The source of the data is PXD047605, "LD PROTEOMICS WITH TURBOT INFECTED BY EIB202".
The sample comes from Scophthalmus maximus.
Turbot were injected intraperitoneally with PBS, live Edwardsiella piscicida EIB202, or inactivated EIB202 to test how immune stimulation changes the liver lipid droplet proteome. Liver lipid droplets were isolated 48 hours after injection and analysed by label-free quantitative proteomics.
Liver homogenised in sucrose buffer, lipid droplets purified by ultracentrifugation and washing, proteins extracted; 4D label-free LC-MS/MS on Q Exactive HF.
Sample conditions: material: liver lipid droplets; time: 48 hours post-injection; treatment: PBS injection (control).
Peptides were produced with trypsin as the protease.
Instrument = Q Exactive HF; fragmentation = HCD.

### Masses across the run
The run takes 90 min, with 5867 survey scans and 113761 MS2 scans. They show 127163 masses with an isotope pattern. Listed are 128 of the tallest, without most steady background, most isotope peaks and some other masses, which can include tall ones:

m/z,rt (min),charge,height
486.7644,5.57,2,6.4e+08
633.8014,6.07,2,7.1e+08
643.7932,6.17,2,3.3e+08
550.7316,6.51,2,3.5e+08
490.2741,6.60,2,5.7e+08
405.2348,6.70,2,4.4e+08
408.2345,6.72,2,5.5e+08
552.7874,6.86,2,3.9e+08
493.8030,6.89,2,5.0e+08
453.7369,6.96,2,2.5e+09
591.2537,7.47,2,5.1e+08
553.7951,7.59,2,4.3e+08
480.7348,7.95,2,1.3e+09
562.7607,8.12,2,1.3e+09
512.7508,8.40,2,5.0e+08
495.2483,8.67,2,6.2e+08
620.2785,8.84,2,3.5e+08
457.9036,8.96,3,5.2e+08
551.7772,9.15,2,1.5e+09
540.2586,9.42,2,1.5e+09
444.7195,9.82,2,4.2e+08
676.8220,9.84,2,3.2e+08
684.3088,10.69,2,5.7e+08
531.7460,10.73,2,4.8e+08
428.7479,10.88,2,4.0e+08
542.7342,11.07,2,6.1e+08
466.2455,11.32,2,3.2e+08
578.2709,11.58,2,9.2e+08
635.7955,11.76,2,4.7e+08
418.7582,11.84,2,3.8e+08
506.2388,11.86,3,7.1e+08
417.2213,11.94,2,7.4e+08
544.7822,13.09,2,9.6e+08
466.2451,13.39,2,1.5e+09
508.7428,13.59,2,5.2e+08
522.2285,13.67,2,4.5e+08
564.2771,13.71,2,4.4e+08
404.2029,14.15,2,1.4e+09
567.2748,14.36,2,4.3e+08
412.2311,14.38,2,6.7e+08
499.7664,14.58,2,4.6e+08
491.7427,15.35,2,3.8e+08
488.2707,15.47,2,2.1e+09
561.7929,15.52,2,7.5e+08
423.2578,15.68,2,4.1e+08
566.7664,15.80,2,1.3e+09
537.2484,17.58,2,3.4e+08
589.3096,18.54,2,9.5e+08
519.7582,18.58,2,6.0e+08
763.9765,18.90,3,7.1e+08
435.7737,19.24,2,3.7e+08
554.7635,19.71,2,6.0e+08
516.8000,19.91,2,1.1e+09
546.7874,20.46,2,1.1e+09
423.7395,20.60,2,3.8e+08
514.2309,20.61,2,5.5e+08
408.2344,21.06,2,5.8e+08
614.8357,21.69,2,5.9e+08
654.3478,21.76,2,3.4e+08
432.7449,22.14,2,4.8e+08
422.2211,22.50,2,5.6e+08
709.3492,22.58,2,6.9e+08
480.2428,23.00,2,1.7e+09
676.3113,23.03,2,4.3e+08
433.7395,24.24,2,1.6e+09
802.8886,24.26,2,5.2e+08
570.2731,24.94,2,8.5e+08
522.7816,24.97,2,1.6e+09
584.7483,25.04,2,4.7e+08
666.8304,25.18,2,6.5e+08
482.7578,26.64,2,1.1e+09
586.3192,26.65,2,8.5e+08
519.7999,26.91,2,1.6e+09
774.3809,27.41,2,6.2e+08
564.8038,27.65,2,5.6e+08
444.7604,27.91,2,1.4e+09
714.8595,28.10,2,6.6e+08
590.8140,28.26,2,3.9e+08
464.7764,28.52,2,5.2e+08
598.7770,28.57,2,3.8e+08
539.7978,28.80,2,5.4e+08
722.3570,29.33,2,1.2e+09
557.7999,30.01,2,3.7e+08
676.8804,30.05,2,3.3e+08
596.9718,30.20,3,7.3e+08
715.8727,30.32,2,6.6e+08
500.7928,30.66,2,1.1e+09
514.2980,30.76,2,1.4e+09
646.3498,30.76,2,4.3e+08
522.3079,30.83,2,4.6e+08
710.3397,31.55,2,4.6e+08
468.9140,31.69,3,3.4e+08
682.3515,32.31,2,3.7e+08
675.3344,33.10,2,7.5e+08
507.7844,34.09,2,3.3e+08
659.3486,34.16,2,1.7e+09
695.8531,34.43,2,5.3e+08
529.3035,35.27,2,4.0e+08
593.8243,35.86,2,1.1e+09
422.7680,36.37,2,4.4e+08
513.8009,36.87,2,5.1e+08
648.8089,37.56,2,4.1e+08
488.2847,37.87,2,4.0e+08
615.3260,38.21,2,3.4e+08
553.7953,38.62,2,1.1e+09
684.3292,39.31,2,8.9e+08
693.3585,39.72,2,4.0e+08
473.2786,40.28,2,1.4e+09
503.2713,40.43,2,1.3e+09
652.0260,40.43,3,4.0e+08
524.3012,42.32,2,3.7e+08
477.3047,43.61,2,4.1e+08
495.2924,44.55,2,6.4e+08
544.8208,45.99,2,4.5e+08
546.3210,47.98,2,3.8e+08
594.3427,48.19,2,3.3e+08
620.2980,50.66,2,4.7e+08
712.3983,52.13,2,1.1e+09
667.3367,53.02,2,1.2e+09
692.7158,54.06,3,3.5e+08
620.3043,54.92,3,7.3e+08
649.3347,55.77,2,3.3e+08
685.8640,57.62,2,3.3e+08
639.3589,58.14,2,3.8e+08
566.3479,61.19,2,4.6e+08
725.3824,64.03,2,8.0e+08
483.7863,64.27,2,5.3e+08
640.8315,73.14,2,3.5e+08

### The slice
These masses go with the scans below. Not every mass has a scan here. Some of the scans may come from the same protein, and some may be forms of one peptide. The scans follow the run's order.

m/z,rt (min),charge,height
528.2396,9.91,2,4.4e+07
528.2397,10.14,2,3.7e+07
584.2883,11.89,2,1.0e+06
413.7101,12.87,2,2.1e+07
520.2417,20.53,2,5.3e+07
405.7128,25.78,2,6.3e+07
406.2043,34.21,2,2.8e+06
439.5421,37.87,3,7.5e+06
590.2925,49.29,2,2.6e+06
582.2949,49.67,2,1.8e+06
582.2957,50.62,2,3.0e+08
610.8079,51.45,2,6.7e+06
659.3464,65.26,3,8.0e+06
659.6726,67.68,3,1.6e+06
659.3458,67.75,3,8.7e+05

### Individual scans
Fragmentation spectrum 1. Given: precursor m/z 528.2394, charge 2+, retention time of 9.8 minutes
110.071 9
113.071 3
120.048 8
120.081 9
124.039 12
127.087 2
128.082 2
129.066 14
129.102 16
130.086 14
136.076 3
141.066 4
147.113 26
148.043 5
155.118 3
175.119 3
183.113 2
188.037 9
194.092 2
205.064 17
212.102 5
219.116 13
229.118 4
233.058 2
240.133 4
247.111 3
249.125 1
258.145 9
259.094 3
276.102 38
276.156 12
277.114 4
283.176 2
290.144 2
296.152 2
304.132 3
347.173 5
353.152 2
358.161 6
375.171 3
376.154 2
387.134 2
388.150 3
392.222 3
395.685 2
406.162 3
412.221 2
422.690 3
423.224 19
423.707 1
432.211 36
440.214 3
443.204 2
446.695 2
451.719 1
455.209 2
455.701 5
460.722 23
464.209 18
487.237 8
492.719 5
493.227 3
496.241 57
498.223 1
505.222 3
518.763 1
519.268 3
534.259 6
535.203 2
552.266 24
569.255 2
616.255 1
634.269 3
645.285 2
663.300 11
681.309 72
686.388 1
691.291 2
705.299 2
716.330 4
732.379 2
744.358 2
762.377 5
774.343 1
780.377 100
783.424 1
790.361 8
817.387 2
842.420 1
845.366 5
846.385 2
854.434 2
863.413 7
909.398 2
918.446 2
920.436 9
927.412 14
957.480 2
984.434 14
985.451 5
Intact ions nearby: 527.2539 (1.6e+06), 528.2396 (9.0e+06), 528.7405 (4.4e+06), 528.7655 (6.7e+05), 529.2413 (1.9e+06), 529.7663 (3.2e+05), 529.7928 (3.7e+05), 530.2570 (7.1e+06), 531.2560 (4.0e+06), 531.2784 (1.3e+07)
Assigned peaks: 147.113 = y1 +K, 276.156 = y2 +E, 423.224 = y3 +F, 552.266 = y4 +E, 681.309 = y5 +E, 780.377 = y6 +V, 927.412 = y7 +M[Oxidation], 464.209 = y7²⁺, 984.434 = y8 +G, 492.719 = y8²⁺, 129.066 = b2 +AG, 276.102 = b3 +M[Oxidation], 375.171 = b4 +V, 129.102 = y1-H2O, 130.086 = y1-NH3, 258.145 = y2-H2O, 534.259 = y4-H2O, 663.300 = y5-H2O, 863.413 = y7-CH4SO, 909.398 = y7-H2O, 432.211 = y7-CH4SO²⁺, 455.209 = y7-H2O²⁺, 455.701 = y7-NH3²⁺, 920.436 = y8-CH4SO, 460.722 = y8-CH4SO²⁺, 212.102 = b3-CH4SO, 440.214 = b5-CH4SO, 569.255 = b6-CH4SO, 716.330 = b7-CH4SO, 845.366 = b8-CH4SO, 347.173 = a4, 496.241 = parent-CH4SO²⁺, 205.064 = GM[Oxidation] internal, 219.116 = M[Oxidation]V-CO internal, 229.118 = VE internal, 247.111 = M[Oxidation]V internal, 259.094 = EE internal, 304.132 = GM[Oxidation]V internal, 358.161 = VEE internal, 376.154 = M[Oxidation]VE internal, 388.150 = EEF-H2O internal, 406.162 = EEF internal, 535.203 = EEFE internal, 120.081 = imm(F)
Peptide: AGM[Oxidation]VEEFEK
Match probability: 0.99

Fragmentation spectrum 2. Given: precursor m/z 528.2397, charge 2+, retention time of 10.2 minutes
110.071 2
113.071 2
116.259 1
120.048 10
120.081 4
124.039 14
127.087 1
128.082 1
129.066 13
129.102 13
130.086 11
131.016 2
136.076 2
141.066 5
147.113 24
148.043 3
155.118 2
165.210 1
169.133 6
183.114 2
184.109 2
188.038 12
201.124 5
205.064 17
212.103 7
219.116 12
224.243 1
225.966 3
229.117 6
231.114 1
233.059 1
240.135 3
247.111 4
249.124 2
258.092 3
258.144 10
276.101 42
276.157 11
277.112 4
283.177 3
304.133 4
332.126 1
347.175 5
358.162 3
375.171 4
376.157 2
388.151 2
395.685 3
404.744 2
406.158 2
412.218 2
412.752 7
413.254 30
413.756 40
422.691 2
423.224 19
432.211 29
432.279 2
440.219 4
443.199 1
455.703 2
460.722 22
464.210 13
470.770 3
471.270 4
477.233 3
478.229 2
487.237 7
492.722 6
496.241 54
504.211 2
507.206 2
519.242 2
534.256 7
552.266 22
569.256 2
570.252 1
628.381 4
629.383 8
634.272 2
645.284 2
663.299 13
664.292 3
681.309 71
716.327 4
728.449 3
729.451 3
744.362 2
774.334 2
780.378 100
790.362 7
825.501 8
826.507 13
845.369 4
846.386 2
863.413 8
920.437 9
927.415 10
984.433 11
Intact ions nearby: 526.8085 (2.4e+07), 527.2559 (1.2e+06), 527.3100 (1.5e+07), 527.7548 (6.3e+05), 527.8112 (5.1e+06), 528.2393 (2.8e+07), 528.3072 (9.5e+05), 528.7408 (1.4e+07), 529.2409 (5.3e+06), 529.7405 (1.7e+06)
Same precursor as scan 1 and at about the same time. The peaks in common include that scan's y3, y4, y5, y6, y7, y7²⁺, y8 and y8²⁺.
Assigned peaks: 147.113 = y1 +K, 276.157 = y2 +E, 423.224 = y3 +F, 552.266 = y4 +E, 681.309 = y5 +E, 780.378 = y6 +V, 927.415 = y7 +M[Oxidation], 464.210 = y7²⁺, 984.433 = y8 +G, 492.722 = y8²⁺, 129.066 = b2 +AG, 276.101 = b3 +M[Oxidation], 375.171 = b4 +V, 504.211 = b5 +E, 129.102 = y1-H2O, 130.086 = y1-NH3, 258.144 = y2-H2O, 534.256 = y4-H2O, 663.299 = y5-H2O, 863.413 = y7-CH4SO, 432.211 = y7-CH4SO²⁺, 920.437 = y8-CH4SO, 460.722 = y8-CH4SO²⁺, 212.103 = b3-CH4SO, 258.092 = b3-H2O, 569.256 = b6-CH4SO, 716.327 = b7-CH4SO, 845.369 = b8-CH4SO, 347.175 = a4, 496.241 = parent-CH4SO²⁺, 201.124 = VE-CO internal, 205.064 = GM[Oxidation] internal, 219.116 = M[Oxidation]V-CO internal, 229.117 = VE internal, 247.111 = M[Oxidation]V internal, 304.133 = GM[Oxidation]V internal, 358.162 = VEE internal, 388.151 = EEF-H2O internal, 406.158 = EEF internal, 120.081 = imm(F)
Peptide: AGM[Oxidation]VEEFEK
Match probability: 0.99

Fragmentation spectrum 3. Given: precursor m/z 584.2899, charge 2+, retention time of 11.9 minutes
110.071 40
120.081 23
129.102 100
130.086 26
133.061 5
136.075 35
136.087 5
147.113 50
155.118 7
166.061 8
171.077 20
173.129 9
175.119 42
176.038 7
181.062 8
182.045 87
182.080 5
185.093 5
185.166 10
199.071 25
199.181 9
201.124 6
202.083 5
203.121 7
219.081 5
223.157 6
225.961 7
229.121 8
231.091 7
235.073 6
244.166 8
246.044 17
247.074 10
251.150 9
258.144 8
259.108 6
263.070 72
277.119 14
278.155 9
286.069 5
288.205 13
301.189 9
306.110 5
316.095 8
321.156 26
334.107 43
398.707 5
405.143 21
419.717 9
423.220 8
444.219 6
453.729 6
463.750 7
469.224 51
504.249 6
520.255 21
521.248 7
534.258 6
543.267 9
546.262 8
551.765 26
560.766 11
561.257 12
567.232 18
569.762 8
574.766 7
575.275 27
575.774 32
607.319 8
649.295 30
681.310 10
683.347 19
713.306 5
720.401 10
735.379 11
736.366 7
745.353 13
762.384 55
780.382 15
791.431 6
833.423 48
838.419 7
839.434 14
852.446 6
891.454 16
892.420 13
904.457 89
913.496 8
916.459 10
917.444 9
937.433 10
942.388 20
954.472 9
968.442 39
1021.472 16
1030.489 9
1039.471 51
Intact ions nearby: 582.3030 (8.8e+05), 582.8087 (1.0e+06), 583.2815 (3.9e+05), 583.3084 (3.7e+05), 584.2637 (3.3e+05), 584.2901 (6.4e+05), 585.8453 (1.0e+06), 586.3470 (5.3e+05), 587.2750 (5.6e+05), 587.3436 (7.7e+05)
Against scan 2, the neutral mass is about 112.10 Da heavier. Recurring here: scan 2's y1, y3, y5 and y6.
Assigned peaks: 147.113 = y1 +K, 423.220 = y3 +FE, 681.310 = y5 +EE, 780.382 = y6 +V, 968.442 = y8 +GM, 1039.471 = y9 +A, 745.353 = b7, 892.420 = b8 +F, 1021.472 = b9 +E, 129.102 = y1-H2O, 130.086 = y1-NH3, 258.144 = y2-H2O, 534.258 = y4-H2O, 575.275 = parent-H2O²⁺, 575.774 = parent-NH3²⁺, 120.081 = imm(F)
Peptide: KAGMVEEFEK
Match probability: 0.99

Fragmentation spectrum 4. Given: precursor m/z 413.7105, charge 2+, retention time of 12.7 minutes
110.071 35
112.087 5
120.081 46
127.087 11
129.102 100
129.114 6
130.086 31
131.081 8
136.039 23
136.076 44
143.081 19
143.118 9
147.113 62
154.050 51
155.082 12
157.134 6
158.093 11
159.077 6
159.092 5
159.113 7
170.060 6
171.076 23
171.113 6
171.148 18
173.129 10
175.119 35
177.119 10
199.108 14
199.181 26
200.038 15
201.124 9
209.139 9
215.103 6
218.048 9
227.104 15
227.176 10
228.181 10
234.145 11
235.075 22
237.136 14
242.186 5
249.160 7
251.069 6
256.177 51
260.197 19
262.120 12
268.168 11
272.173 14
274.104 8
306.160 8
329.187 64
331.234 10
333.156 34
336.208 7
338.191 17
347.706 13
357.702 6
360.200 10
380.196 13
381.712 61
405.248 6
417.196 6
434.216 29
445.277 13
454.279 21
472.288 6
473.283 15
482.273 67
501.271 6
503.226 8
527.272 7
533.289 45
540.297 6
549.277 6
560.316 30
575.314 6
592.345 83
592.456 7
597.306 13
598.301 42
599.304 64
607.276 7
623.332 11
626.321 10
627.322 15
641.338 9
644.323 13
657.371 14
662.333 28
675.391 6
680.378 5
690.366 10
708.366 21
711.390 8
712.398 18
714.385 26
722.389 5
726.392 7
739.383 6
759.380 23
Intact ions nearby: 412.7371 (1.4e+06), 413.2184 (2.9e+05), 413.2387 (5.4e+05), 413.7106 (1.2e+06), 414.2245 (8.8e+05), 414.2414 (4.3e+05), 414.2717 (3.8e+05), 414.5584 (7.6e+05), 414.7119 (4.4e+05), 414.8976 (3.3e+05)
Assigned peaks: 147.113 = y1 +K, 260.197 = y2 +L, 331.234 = y3 +A, 445.277 = y4 +N, 592.345 = y5 +F, 739.383 = y6 +M[Oxidation], 235.075 = b2 +SM[Oxidation], 129.102 = y1-H2O, 130.086 = y1-NH3, 242.186 = y2-H2O, 575.314 = y5-NH3, 171.076 = b2-CH4SO, 503.226 = b5-CH4SO, 381.712 = parent-CH4SO²⁺, 120.081 = imm(F)
Peptide: SM[Oxidation]FNALK
Match probability: 0.99

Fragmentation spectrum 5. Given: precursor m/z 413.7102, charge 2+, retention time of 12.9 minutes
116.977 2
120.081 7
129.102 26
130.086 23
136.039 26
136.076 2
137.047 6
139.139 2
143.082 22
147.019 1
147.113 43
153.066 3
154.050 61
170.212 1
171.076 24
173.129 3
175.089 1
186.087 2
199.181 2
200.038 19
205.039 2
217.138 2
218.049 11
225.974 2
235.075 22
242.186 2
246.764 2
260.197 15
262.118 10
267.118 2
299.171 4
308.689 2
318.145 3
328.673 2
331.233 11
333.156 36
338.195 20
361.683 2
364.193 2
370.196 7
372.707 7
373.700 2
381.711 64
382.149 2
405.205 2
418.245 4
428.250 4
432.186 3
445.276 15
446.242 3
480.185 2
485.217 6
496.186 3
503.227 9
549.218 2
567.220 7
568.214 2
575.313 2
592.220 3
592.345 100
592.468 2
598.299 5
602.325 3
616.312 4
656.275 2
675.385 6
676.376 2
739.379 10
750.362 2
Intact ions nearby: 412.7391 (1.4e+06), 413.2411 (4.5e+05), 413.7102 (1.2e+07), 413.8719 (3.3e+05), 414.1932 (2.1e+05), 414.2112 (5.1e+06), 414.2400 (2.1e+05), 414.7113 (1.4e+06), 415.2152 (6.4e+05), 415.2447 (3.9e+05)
Same precursor as scan 4 and at about the same time. Shared peaks include that scan's b2, y1, y2, y3, y4, y5 and y6.
Assigned peaks: 147.113 = y1 +K, 260.197 = y2 +L, 331.233 = y3 +A, 445.276 = y4 +N, 592.345 = y5 +F, 739.379 = y6 +M[Oxidation], 370.196 = y6²⁺, 235.075 = b2 +SM[Oxidation], 382.149 = b3 +F, 496.186 = b4 +N, 567.220 = b5 +A, 129.102 = y1-H2O, 130.086 = y1-NH3, 242.186 = y2-H2O, 428.250 = y4-NH3, 575.313 = y5-NH3, 675.385 = y6-CH4SO, 338.195 = y6-CH4SO²⁺, 361.683 = y6-NH3²⁺, 171.076 = b2-CH4SO, 318.145 = b3-CH4SO, 432.186 = b4-CH4SO, 503.227 = b5-CH4SO, 549.218 = b5-H2O, 616.312 = b6-CH4SO, 381.711 = parent-CH4SO²⁺, 299.171 = NAL internal, 333.156 = FNA internal, 446.242 = FNAL internal, 120.081 = imm(F)
Peptide: SM[Oxidation]FNALK
Match probability: 0.99

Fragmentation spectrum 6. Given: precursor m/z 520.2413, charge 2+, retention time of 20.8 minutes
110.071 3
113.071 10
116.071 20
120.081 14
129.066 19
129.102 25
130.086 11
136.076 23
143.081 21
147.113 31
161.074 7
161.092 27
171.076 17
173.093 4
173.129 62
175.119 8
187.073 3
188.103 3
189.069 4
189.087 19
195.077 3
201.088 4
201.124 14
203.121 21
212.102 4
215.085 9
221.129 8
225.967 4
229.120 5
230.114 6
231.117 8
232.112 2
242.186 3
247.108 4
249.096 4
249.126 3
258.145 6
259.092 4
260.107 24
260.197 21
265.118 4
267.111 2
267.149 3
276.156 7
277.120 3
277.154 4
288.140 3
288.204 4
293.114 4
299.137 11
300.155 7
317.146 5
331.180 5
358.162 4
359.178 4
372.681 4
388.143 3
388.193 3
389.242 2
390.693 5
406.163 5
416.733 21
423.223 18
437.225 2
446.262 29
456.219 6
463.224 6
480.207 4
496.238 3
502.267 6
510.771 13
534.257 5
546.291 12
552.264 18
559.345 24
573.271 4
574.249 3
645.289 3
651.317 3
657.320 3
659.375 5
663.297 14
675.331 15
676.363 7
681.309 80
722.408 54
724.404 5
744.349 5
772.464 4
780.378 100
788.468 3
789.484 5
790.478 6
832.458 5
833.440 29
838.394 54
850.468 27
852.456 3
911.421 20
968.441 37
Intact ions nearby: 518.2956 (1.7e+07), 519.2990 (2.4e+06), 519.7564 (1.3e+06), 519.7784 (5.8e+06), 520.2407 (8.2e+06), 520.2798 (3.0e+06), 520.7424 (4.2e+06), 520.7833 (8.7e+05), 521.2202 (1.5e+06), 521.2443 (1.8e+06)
Compared with scan 1, the neutral mass is about 16.00 Da lighter. The peaks in common include that scan's b2, y1, y2, y3, y4, y5 and y6. Shifted by that mass, divided by the ion's charge: that scan's b3 to 260.107, b4 to 359.178, y7 to 911.421, y7²⁺ to 456.219, y8 to 968.441.
Assigned peaks: 147.113 = y1 +K, 276.156 = y2 +E, 423.223 = y3 +F, 552.264 = y4 +E, 681.309 = y5 +E, 780.378 = y6 +V, 390.693 = y6²⁺, 911.421 = y7 +M, 456.219 = y7²⁺, 968.441 = y8 +G, 129.066 = b2 +AG, 260.107 = b3 +M, 359.178 = b4 +V, 129.102 = y1-H2O, 130.086 = y1-NH3, 258.145 = y2-H2O, 534.257 = y4-H2O, 663.297 = y5-H2O, 232.112 = a3, 331.180 = a4, 288.140 = GMV internal, 358.162 = VEE internal, 406.163 = EEF internal, 120.081 = imm(F)
Peptide: AGMVEEFEK
Match probability: 0.99
Probably mixed in: STQYLGELK, 2+, precursor 519.78. Ions: 189.087 = b2, 260.197 = y2, 317.146 = b3, 389.242 = y3, 446.262 = y4, 480.207 = b4, 559.345 = y5, 722.408 = y6, 850.468 = y7

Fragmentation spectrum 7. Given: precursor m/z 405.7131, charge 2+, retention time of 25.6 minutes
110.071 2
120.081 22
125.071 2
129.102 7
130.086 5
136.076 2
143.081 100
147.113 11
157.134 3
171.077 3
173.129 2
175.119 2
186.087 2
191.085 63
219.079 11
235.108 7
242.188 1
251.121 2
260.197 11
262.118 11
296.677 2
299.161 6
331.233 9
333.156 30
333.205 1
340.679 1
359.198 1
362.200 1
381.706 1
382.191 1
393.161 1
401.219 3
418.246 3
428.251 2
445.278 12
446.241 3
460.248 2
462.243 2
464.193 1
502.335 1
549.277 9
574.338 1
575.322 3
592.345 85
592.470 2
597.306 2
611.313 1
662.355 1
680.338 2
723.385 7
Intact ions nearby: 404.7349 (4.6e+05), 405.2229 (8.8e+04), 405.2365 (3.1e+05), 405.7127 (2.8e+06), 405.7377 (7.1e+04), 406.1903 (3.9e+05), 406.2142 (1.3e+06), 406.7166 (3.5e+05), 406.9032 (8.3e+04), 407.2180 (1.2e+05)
Compared with scan 5, the neutral mass is about 15.99 Da lighter. Recurring here: scan 5's y1, y2, y3, y4 and y5. Moved by the same mass, divided by the ion's charge: that scan's b2 to 219.079, y6 to 723.385, y6²⁺ to 362.200.
Assigned peaks: 147.113 = y1 +K, 260.197 = y2 +L, 331.233 = y3 +A, 445.278 = y4 +N, 592.345 = y5 +F, 296.677 = y5²⁺, 723.385 = y6 +M, 362.200 = y6²⁺, 219.079 = b2 +SM, 129.102 = y1-H2O, 130.086 = y1-NH3, 242.188 = y2-H2O, 428.251 = y4-NH3, 575.322 = y5-NH3, 191.085 = a2, 186.087 = NA internal, 262.118 = FN internal, 333.156 = FNA internal, 393.161 = MFN internal, 446.241 = FNAL internal, 464.193 = MFNA internal, 120.081 = imm(F)
Peptide: SMFNALK
Match probability: 0.99

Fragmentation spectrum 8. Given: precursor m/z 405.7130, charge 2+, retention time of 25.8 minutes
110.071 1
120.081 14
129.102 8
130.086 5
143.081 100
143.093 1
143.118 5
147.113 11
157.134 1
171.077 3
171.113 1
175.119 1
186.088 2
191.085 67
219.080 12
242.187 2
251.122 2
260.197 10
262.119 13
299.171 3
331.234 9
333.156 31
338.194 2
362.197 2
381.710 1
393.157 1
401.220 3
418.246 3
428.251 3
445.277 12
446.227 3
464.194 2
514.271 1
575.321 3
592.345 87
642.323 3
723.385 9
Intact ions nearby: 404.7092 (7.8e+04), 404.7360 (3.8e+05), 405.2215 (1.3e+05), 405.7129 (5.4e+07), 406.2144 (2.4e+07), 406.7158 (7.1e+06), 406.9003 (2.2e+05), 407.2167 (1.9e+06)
Same precursor as scan 7 and at about the same time. The peaks in common include scan 7's b2, y1, y2, y3, y4, y5, y6 and y6²⁺.
Assigned peaks: 147.113 = y1 +K, 260.197 = y2 +L, 331.234 = y3 +A, 445.277 = y4 +N, 592.345 = y5 +F, 723.385 = y6 +M, 362.197 = y6²⁺, 219.080 = b2 +SM, 129.102 = y1-H2O, 130.086 = y1-NH3, 242.187 = y2-H2O, 428.251 = y4-NH3, 575.321 = y5-NH3, 191.085 = a2, 186.088 = NA internal, 262.119 = FN internal, 299.171 = NAL internal, 333.156 = FNA internal, 393.157 = MFN internal, 464.194 = MFNA internal, 120.081 = imm(F)
Peptide: SMFNALK
Match probability: 0.99

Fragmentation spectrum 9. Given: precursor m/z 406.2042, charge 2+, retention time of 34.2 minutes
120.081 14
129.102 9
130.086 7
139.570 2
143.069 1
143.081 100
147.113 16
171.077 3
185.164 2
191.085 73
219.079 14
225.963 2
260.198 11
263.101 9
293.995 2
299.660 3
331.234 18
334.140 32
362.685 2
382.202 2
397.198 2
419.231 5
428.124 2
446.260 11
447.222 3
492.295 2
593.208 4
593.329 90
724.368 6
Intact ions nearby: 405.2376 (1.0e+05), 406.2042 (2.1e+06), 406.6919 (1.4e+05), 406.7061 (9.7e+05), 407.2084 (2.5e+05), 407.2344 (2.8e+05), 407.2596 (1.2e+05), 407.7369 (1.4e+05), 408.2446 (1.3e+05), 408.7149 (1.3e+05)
Against scan 7, the neutral mass is about 0.98 Da heavier. Recurring here: that scan's b2, y1, y2 and y3. Shifted by that mass, divided by the ion's charge: scan 7's y4 to 446.260, y5 to 593.329, y6 to 724.368, y6²⁺ to 362.685.
Assigned peaks: 147.113 = y1 +K, 260.198 = y2 +L, 331.234 = y3 +A, 446.260 = y4 +N[Deamidated], 593.329 = y5 +F, 724.368 = y6 +M, 362.685 = y6²⁺, 219.079 = b2 +SM, 129.102 = y1-H2O, 130.086 = y1-NH3, 191.085 = a2, 397.198 = parent-H2O²⁺, 263.101 = FN[Deamidated] internal, 334.140 = FN[Deamidated]A internal, 447.222 = FN[Deamidated]AL internal, 120.081 = imm(F)
Peptide: SMFN[Deamidated]ALK
Match probability: 0.99

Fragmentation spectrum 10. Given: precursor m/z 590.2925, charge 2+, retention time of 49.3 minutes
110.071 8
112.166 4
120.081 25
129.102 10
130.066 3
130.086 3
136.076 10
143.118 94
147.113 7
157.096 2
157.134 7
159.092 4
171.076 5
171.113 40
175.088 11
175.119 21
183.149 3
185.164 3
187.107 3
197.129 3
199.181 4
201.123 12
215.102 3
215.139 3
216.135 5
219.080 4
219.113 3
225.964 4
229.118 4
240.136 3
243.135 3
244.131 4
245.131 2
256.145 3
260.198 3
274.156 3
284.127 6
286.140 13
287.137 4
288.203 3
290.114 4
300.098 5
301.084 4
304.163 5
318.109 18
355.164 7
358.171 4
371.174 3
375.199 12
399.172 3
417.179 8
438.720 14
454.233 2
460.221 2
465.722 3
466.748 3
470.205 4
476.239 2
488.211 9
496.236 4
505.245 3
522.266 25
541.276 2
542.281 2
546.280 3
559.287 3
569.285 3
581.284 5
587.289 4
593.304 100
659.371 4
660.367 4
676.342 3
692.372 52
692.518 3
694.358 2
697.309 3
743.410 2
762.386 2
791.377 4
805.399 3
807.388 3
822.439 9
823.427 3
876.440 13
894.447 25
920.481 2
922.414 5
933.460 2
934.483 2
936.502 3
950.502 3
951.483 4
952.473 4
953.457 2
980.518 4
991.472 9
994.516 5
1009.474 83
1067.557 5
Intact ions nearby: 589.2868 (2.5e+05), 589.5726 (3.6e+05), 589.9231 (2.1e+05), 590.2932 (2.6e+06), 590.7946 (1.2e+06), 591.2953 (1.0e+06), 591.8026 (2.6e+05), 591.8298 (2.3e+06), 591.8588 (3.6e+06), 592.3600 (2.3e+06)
Assigned peaks: 175.119 = y1 +R, 304.163 = y2 +E, 375.199 = y3 +A, 522.266 = y4 +F, 593.304 = y5 +A, 692.372 = y6 +V, 894.447 = y7 +W[Oxidation], 1009.474 = y8 +D, 505.245 = y8²⁺, 171.113 = b2 +AV, 286.140 = b3 +D, 488.211 = b4 +W[Oxidation], 587.289 = b5 +V, 287.137 = y2-NH3, 358.171 = y3-NH3, 438.720 = y7-H2O²⁺, 991.472 = y8-H2O, 496.236 = y8-H2O²⁺, 470.205 = b4-H2O, 143.118 = a2, 460.221 = a4, 559.287 = a5, 581.284 = parent-H2O²⁺, 187.107 = VD-CO internal, 215.102 = VD internal, 219.113 = AF internal, 290.114 = DW[Oxidation]-CO internal, 318.109 = DW[Oxidation] internal, 417.179 = VDW[Oxidation] internal, 120.081 = imm(F), 159.092 = imm(W)
Peptide: AVDW[Oxidation]VAFAER
Match probability: 0.90

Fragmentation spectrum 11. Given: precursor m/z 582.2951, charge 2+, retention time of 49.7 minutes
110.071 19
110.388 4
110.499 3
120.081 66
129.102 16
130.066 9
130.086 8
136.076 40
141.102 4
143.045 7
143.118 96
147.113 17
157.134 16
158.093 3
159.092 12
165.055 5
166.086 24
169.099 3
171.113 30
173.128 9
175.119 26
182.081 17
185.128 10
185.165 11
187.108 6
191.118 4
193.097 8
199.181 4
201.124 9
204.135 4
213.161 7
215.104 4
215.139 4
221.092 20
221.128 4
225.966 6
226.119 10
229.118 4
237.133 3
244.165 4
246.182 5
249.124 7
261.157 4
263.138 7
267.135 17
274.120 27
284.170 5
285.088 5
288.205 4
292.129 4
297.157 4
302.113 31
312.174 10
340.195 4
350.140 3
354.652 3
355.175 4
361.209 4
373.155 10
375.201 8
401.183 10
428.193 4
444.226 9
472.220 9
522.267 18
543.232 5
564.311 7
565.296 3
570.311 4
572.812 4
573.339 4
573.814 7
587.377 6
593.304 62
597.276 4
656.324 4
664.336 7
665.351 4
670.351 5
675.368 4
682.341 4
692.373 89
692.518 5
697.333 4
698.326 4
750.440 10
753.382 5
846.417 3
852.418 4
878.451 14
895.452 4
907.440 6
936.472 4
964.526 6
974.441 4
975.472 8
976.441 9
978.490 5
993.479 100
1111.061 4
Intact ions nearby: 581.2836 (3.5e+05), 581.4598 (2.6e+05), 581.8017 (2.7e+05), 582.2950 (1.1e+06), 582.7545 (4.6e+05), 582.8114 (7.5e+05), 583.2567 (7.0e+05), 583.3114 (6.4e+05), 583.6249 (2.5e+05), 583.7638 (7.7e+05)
Relative to scan 10, the neutral mass is about 15.99 Da lighter. Shared peaks include that scan's b2, y1, y3, y4, y5 and y6. Shifted by that mass: scan 10's b4 to 472.220, y7 to 878.451, y8 to 993.479.
Assigned peaks: 175.119 = y1 +R, 375.201 = y3 +AE, 522.267 = y4 +F, 593.304 = y5 +A, 297.157 = y5²⁺, 692.373 = y6 +V, 878.451 = y7 +W, 993.479 = y8 +D, 171.113 = b2 +AV, 472.220 = b4 +DW, 158.093 = y1-NH3, 975.472 = y8-H2O, 143.118 = a2, 444.226 = a4, 187.108 = VD-CO internal, 215.104 = VD internal, 274.120 = DW-CO internal, 302.113 = DW internal, 401.183 = VDW internal, 120.081 = imm(F), 159.092 = imm(W)
Peptide: AVDWVAFAER
Match probability: 0.99

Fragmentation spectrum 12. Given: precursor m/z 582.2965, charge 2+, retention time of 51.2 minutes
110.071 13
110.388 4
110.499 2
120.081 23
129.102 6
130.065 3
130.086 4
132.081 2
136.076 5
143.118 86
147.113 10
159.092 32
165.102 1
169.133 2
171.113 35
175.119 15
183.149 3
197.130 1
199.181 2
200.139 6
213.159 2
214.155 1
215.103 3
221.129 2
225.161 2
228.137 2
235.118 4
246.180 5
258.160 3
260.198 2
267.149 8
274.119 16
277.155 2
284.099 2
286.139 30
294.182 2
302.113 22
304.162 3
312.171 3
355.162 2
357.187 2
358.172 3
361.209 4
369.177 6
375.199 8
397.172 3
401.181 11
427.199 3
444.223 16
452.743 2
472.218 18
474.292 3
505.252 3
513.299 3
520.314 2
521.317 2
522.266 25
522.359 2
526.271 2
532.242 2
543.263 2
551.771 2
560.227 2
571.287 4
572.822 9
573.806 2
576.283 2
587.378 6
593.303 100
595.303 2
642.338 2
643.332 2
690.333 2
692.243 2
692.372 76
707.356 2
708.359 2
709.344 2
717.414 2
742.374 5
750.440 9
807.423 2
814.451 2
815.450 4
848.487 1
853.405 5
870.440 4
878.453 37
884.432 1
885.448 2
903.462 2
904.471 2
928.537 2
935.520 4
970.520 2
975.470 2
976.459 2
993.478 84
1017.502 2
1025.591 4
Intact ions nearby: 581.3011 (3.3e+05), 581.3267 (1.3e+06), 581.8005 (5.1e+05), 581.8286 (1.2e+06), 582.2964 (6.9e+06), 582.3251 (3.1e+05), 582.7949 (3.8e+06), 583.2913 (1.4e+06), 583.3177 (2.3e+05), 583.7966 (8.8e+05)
The same precursor as scan 11. The peaks in common include scan 11's b4, y1, y3, y4, y5, y6, y7 and y8.
Assigned peaks: 175.119 = y1 +R, 304.162 = y2 +E, 375.199 = y3 +A, 522.266 = y4 +F, 593.303 = y5 +A, 692.372 = y6 +V, 878.453 = y7 +W, 993.478 = y8 +D, 171.113 = b2 +AV, 286.139 = b3 +D, 472.218 = b4 +W, 571.287 = b5 +V, 357.187 = y3-H2O, 358.172 = y3-NH3, 576.283 = y5-NH3, 975.470 = y8-H2O, 976.459 = y8-NH3, 143.118 = a2, 444.223 = a4, 215.103 = VD internal, 274.119 = DW-CO internal, 302.113 = DW internal, 401.181 = VDW internal, 120.081 = imm(F), 159.092 = imm(W)
Peptide: AVDWVAFAER
Match probability: 0.99

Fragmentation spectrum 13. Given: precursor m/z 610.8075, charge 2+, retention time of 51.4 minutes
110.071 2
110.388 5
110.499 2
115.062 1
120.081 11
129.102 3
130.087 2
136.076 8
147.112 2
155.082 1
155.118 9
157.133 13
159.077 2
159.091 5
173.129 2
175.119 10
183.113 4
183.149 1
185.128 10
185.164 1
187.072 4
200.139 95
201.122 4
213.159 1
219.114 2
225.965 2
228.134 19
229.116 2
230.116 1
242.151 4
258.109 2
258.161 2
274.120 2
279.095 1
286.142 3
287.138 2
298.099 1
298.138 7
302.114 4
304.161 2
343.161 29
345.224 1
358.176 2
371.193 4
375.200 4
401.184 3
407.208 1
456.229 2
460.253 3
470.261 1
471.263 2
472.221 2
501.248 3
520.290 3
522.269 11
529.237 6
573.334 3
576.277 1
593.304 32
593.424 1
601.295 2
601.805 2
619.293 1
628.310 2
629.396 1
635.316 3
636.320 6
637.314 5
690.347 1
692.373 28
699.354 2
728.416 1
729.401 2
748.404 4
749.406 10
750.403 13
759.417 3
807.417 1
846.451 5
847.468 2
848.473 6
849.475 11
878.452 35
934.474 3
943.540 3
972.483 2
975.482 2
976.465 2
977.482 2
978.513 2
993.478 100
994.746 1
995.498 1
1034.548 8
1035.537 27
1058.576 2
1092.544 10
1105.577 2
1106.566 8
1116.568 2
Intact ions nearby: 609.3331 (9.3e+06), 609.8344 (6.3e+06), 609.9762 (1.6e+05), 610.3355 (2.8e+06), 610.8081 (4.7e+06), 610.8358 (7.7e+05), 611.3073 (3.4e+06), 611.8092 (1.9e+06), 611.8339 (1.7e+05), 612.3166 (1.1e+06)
Compared with scan 12, this peptide measures about 57.02 Da heavier. Recurring here: that scan's y1, y2, y3, y4, y5, y6, y7 and y8. Shifted by that mass: that scan's b2 to 228.134, b3 to 343.161, b4 to 529.237, b5 to 628.310.
Assigned peaks: 175.119 = y1 +R, 304.161 = y2 +E, 375.200 = y3 +A, 522.269 = y4 +F, 593.304 = y5 +A, 692.373 = y6 +V, 878.452 = y7 +W, 993.478 = y8 +D, 1092.544 = y9 +V, 228.134 = b2 +[Carbamidomethyl]-AV, 343.161 = b3 +D, 529.237 = b4 +W, 628.310 = b5 +V, 287.138 = y2-NH3, 358.176 = y3-NH3, 576.277 = y5-NH3, 200.139 = a2, 501.248 = a4, 601.805 = parent-H2O²⁺, 219.114 = AF internal, 274.120 = DW-CO internal, 302.114 = DW internal, 401.184 = VDW internal, 472.221 = DWVA internal, 120.081 = imm(F), 159.091 = imm(W)
Peptide: [Carbamidomethyl]-AVDWVAFAER
Match probability: 0.85
Competing matches: another sequence or form (confidence 0.15)

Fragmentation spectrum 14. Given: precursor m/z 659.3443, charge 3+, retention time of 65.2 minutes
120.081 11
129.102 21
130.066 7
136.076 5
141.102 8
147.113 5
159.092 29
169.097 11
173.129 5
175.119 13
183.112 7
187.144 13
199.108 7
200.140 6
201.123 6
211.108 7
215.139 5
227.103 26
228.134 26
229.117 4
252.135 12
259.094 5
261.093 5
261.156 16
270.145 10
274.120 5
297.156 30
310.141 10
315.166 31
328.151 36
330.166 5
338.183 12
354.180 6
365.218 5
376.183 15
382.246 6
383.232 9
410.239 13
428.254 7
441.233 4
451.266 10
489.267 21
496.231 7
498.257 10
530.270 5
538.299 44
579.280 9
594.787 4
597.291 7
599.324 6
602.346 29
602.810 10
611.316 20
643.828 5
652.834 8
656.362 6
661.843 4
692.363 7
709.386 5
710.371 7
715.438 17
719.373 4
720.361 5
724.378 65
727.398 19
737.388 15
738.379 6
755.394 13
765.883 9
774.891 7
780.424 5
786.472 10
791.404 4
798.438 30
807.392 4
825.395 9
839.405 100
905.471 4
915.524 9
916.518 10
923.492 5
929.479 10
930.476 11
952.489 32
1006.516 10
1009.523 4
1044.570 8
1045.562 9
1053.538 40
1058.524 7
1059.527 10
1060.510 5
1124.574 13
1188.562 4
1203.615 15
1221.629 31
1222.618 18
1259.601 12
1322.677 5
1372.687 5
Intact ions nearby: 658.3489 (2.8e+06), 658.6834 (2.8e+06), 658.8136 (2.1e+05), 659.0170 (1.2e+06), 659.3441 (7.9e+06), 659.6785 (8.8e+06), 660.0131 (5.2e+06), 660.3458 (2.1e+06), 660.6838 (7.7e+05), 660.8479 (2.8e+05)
Assigned peaks: 175.119 = y1 +R, 338.183 = y2 +Y, 451.266 = y3 +L, 538.299 = y4 +S, 724.378 = y5 +W, 839.405 = y6 +D, 952.489 = y7 +I, 1053.538 = y8 +T, 1124.574 = y9 +A, 1221.629 = y10 +P, 611.316 = y10²⁺, 1322.677 = y11 +T, 661.843 = y11²⁺, 774.891 = y13²⁺ +PE, 228.134 = b2 +LN, 315.166 = b3 +S, 428.254 = b4 +L, 755.394 = b7 +PET, 923.492 = b9 +PA, 354.180 = y5-NH3²⁺, 1203.615 = y10-H2O, 602.810 = y10-NH3²⁺, 652.834 = y11-H2O²⁺, 765.883 = y13-H2O²⁺, 211.108 = b2-NH3, 297.156 = b3-H2O, 410.239 = b4-H2O, 737.388 = b7-H2O, 905.471 = b9-H2O, 1006.516 = b10-H2O, 200.140 = a2, 141.102 = PA-CO internal, 169.097 = PA internal, 173.129 = SL-CO internal, 183.112 = SL-H2O internal, 187.144 = TI-CO internal, 199.108 = TP internal, 201.123 = SL internal, 215.139 = TI internal, 227.103 = PE internal, 229.117 = ID internal, 252.135 = TPA-H2O internal, 270.145 = TPA internal, 274.120 = WS internal, 310.141 = PET-H2O internal, 328.151 = PET internal, 330.166 = TID internal, 383.232 = PATI internal, 441.233 = LPET internal, 498.257 = PATID internal, 597.291 = PETPAT internal, 136.076 = imm(Y), 159.092 = imm(W)
Peptide: LNSLPETPATIDWSLYR
Match probability: 0.99
Probably mixed in: KIEDLGAAMEEALILDNK, 3+, precursor 658.35. Ions: 147.113 = y1, 261.156 = y2, 376.183 = y3, 489.267 = y4, 656.362 = b6, 715.438 = y6, 727.398 = b7, 786.472 = y7, 798.438 = b8, 929.479 = b9, 1058.524 = b10

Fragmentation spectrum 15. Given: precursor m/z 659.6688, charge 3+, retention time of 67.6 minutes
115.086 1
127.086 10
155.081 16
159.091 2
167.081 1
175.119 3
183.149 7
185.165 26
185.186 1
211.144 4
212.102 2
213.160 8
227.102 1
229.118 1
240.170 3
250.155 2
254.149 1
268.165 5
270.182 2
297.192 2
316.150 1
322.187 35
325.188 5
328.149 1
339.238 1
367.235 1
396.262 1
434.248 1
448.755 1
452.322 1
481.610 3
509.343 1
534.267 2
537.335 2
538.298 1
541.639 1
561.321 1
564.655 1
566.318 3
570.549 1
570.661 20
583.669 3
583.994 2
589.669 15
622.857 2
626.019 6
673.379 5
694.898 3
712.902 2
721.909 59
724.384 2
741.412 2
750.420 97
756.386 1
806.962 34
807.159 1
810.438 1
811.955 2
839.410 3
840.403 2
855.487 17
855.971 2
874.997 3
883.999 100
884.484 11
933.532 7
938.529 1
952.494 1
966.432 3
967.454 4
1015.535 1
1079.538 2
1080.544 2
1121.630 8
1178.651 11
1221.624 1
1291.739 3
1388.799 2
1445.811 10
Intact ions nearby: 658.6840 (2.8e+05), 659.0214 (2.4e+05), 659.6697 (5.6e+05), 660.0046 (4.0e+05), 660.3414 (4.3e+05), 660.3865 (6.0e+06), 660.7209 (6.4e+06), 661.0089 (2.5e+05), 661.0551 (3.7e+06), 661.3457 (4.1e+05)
Compared with scan 14, the neutral mass is about 0.97 Da heavier. Recurring here: scan 14's y1, y4, y5, y6, y7 and y10.
Assigned peaks: 175.119 = y1 +R, 538.298 = y4 +SLY, 724.384 = y5 +W, 839.410 = y6 +D, 952.494 = y7 +I, 1221.624 = y10 +PAT, 229.118 = b2 +LN[Deamidated], 316.150 = b3 +S, 756.386 = b7, 159.091 = imm(W)
Peptide: LN[Deamidated]SLPETPATIDWSLYR
Match probability: 0.65
Competing matches: another sequence or form (confidence 0.35)

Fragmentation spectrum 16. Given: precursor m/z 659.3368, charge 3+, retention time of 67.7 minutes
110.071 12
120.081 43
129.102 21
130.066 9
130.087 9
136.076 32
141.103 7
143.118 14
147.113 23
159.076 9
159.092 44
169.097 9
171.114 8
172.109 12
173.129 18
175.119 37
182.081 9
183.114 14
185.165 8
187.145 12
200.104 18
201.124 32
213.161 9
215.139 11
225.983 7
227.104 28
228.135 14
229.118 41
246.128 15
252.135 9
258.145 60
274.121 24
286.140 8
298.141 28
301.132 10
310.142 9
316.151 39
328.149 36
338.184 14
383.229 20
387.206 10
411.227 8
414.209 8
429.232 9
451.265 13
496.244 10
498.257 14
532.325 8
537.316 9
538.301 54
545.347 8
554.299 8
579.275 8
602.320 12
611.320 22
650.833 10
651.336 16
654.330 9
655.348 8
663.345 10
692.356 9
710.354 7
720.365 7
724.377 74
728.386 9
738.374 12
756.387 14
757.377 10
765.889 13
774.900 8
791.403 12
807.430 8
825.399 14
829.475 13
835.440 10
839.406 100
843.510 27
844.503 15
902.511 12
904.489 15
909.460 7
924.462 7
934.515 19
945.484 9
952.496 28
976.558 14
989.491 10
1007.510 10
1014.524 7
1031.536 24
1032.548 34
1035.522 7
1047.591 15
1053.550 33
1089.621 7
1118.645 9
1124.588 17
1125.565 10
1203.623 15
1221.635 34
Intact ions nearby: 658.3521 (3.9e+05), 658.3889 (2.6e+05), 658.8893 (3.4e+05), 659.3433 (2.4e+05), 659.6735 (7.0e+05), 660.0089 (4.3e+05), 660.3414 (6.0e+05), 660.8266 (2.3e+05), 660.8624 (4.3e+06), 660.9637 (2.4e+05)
The same precursor as scan 14, but 2 min later. Shared peaks include scan 14's y5, y6, y7, y8, y9, y10, y10²⁺ and y13²⁺.
Assigned peaks: 175.119 = y1 +R, 338.184 = y2 +Y, 451.265 = y3 +L, 538.301 = y4 +S, 724.377 = y5 +W, 839.406 = y6 +D, 952.496 = y7 +I, 1053.550 = y8 +T, 1124.588 = y9 +A, 1221.635 = y10 +P, 611.320 = y10²⁺, 774.900 = y13²⁺ +PET, 228.135 = b2 +LN, 1035.522 = y8-H2O, 1203.623 = y10-H2O, 602.320 = y10-H2O²⁺, 765.889 = y13-H2O²⁺, 298.141 = b3-NH3, 411.227 = b4-NH3, 738.374 = b7-NH3, 1007.510 = b10-NH3, 310.142 = PET-H2O internal, 328.149 = PET internal, 383.229 = PATI internal, 387.206 = WSL internal, 496.244 = PETPA internal, 498.257 = PATID internal, 136.076 = imm(Y), 159.092 = imm(W)
Peptide: LNSLPETPATIDWSLYR
Match probability: 0.90

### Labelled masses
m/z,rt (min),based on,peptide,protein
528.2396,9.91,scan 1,AGM[Oxidation]VEEFEK,atp5pd
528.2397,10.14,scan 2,AGM[Oxidation]VEEFEK,atp5pd
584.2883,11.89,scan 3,KAGMVEEFEK,atp5pd
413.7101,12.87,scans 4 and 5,SM[Oxidation]FNALK,atp5pd
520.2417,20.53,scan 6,AGMVEEFEK,atp5pd
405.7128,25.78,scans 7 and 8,SMFNALK,atp5pd
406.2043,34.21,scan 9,SMFN[Deamidated]ALK,atp5pd
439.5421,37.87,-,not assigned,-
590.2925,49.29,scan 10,AVDW[Oxidation]VAFAER,atp5pd
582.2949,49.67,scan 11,AVDWVAFAER,atp5pd
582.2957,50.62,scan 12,AVDWVAFAER,atp5pd
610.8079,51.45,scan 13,[Carbamidomethyl]-AVDWVAFAER,atp5pd
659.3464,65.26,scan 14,LNSLPETPATIDWSLYR,atp5pd
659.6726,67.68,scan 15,LN[Deamidated]SLPETPATIDWSLYR (uncertain),"atp5pd, if the peptide is right"
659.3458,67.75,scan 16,LNSLPETPATIDWSLYR,atp5pd

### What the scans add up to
- Scans 1, 2, 3, 4, 5, 6, 7, 8, 9, 10, 11, 12, 13, 14 and 16: 5 peptides of ATP synthase subunit d, mitochondrial (atp5pd, A0A8D2ZG22). These scans cover residues 37-46, 53-59, 69-85 and 90-99 of its 188 residues. Scan 15 may belong here too.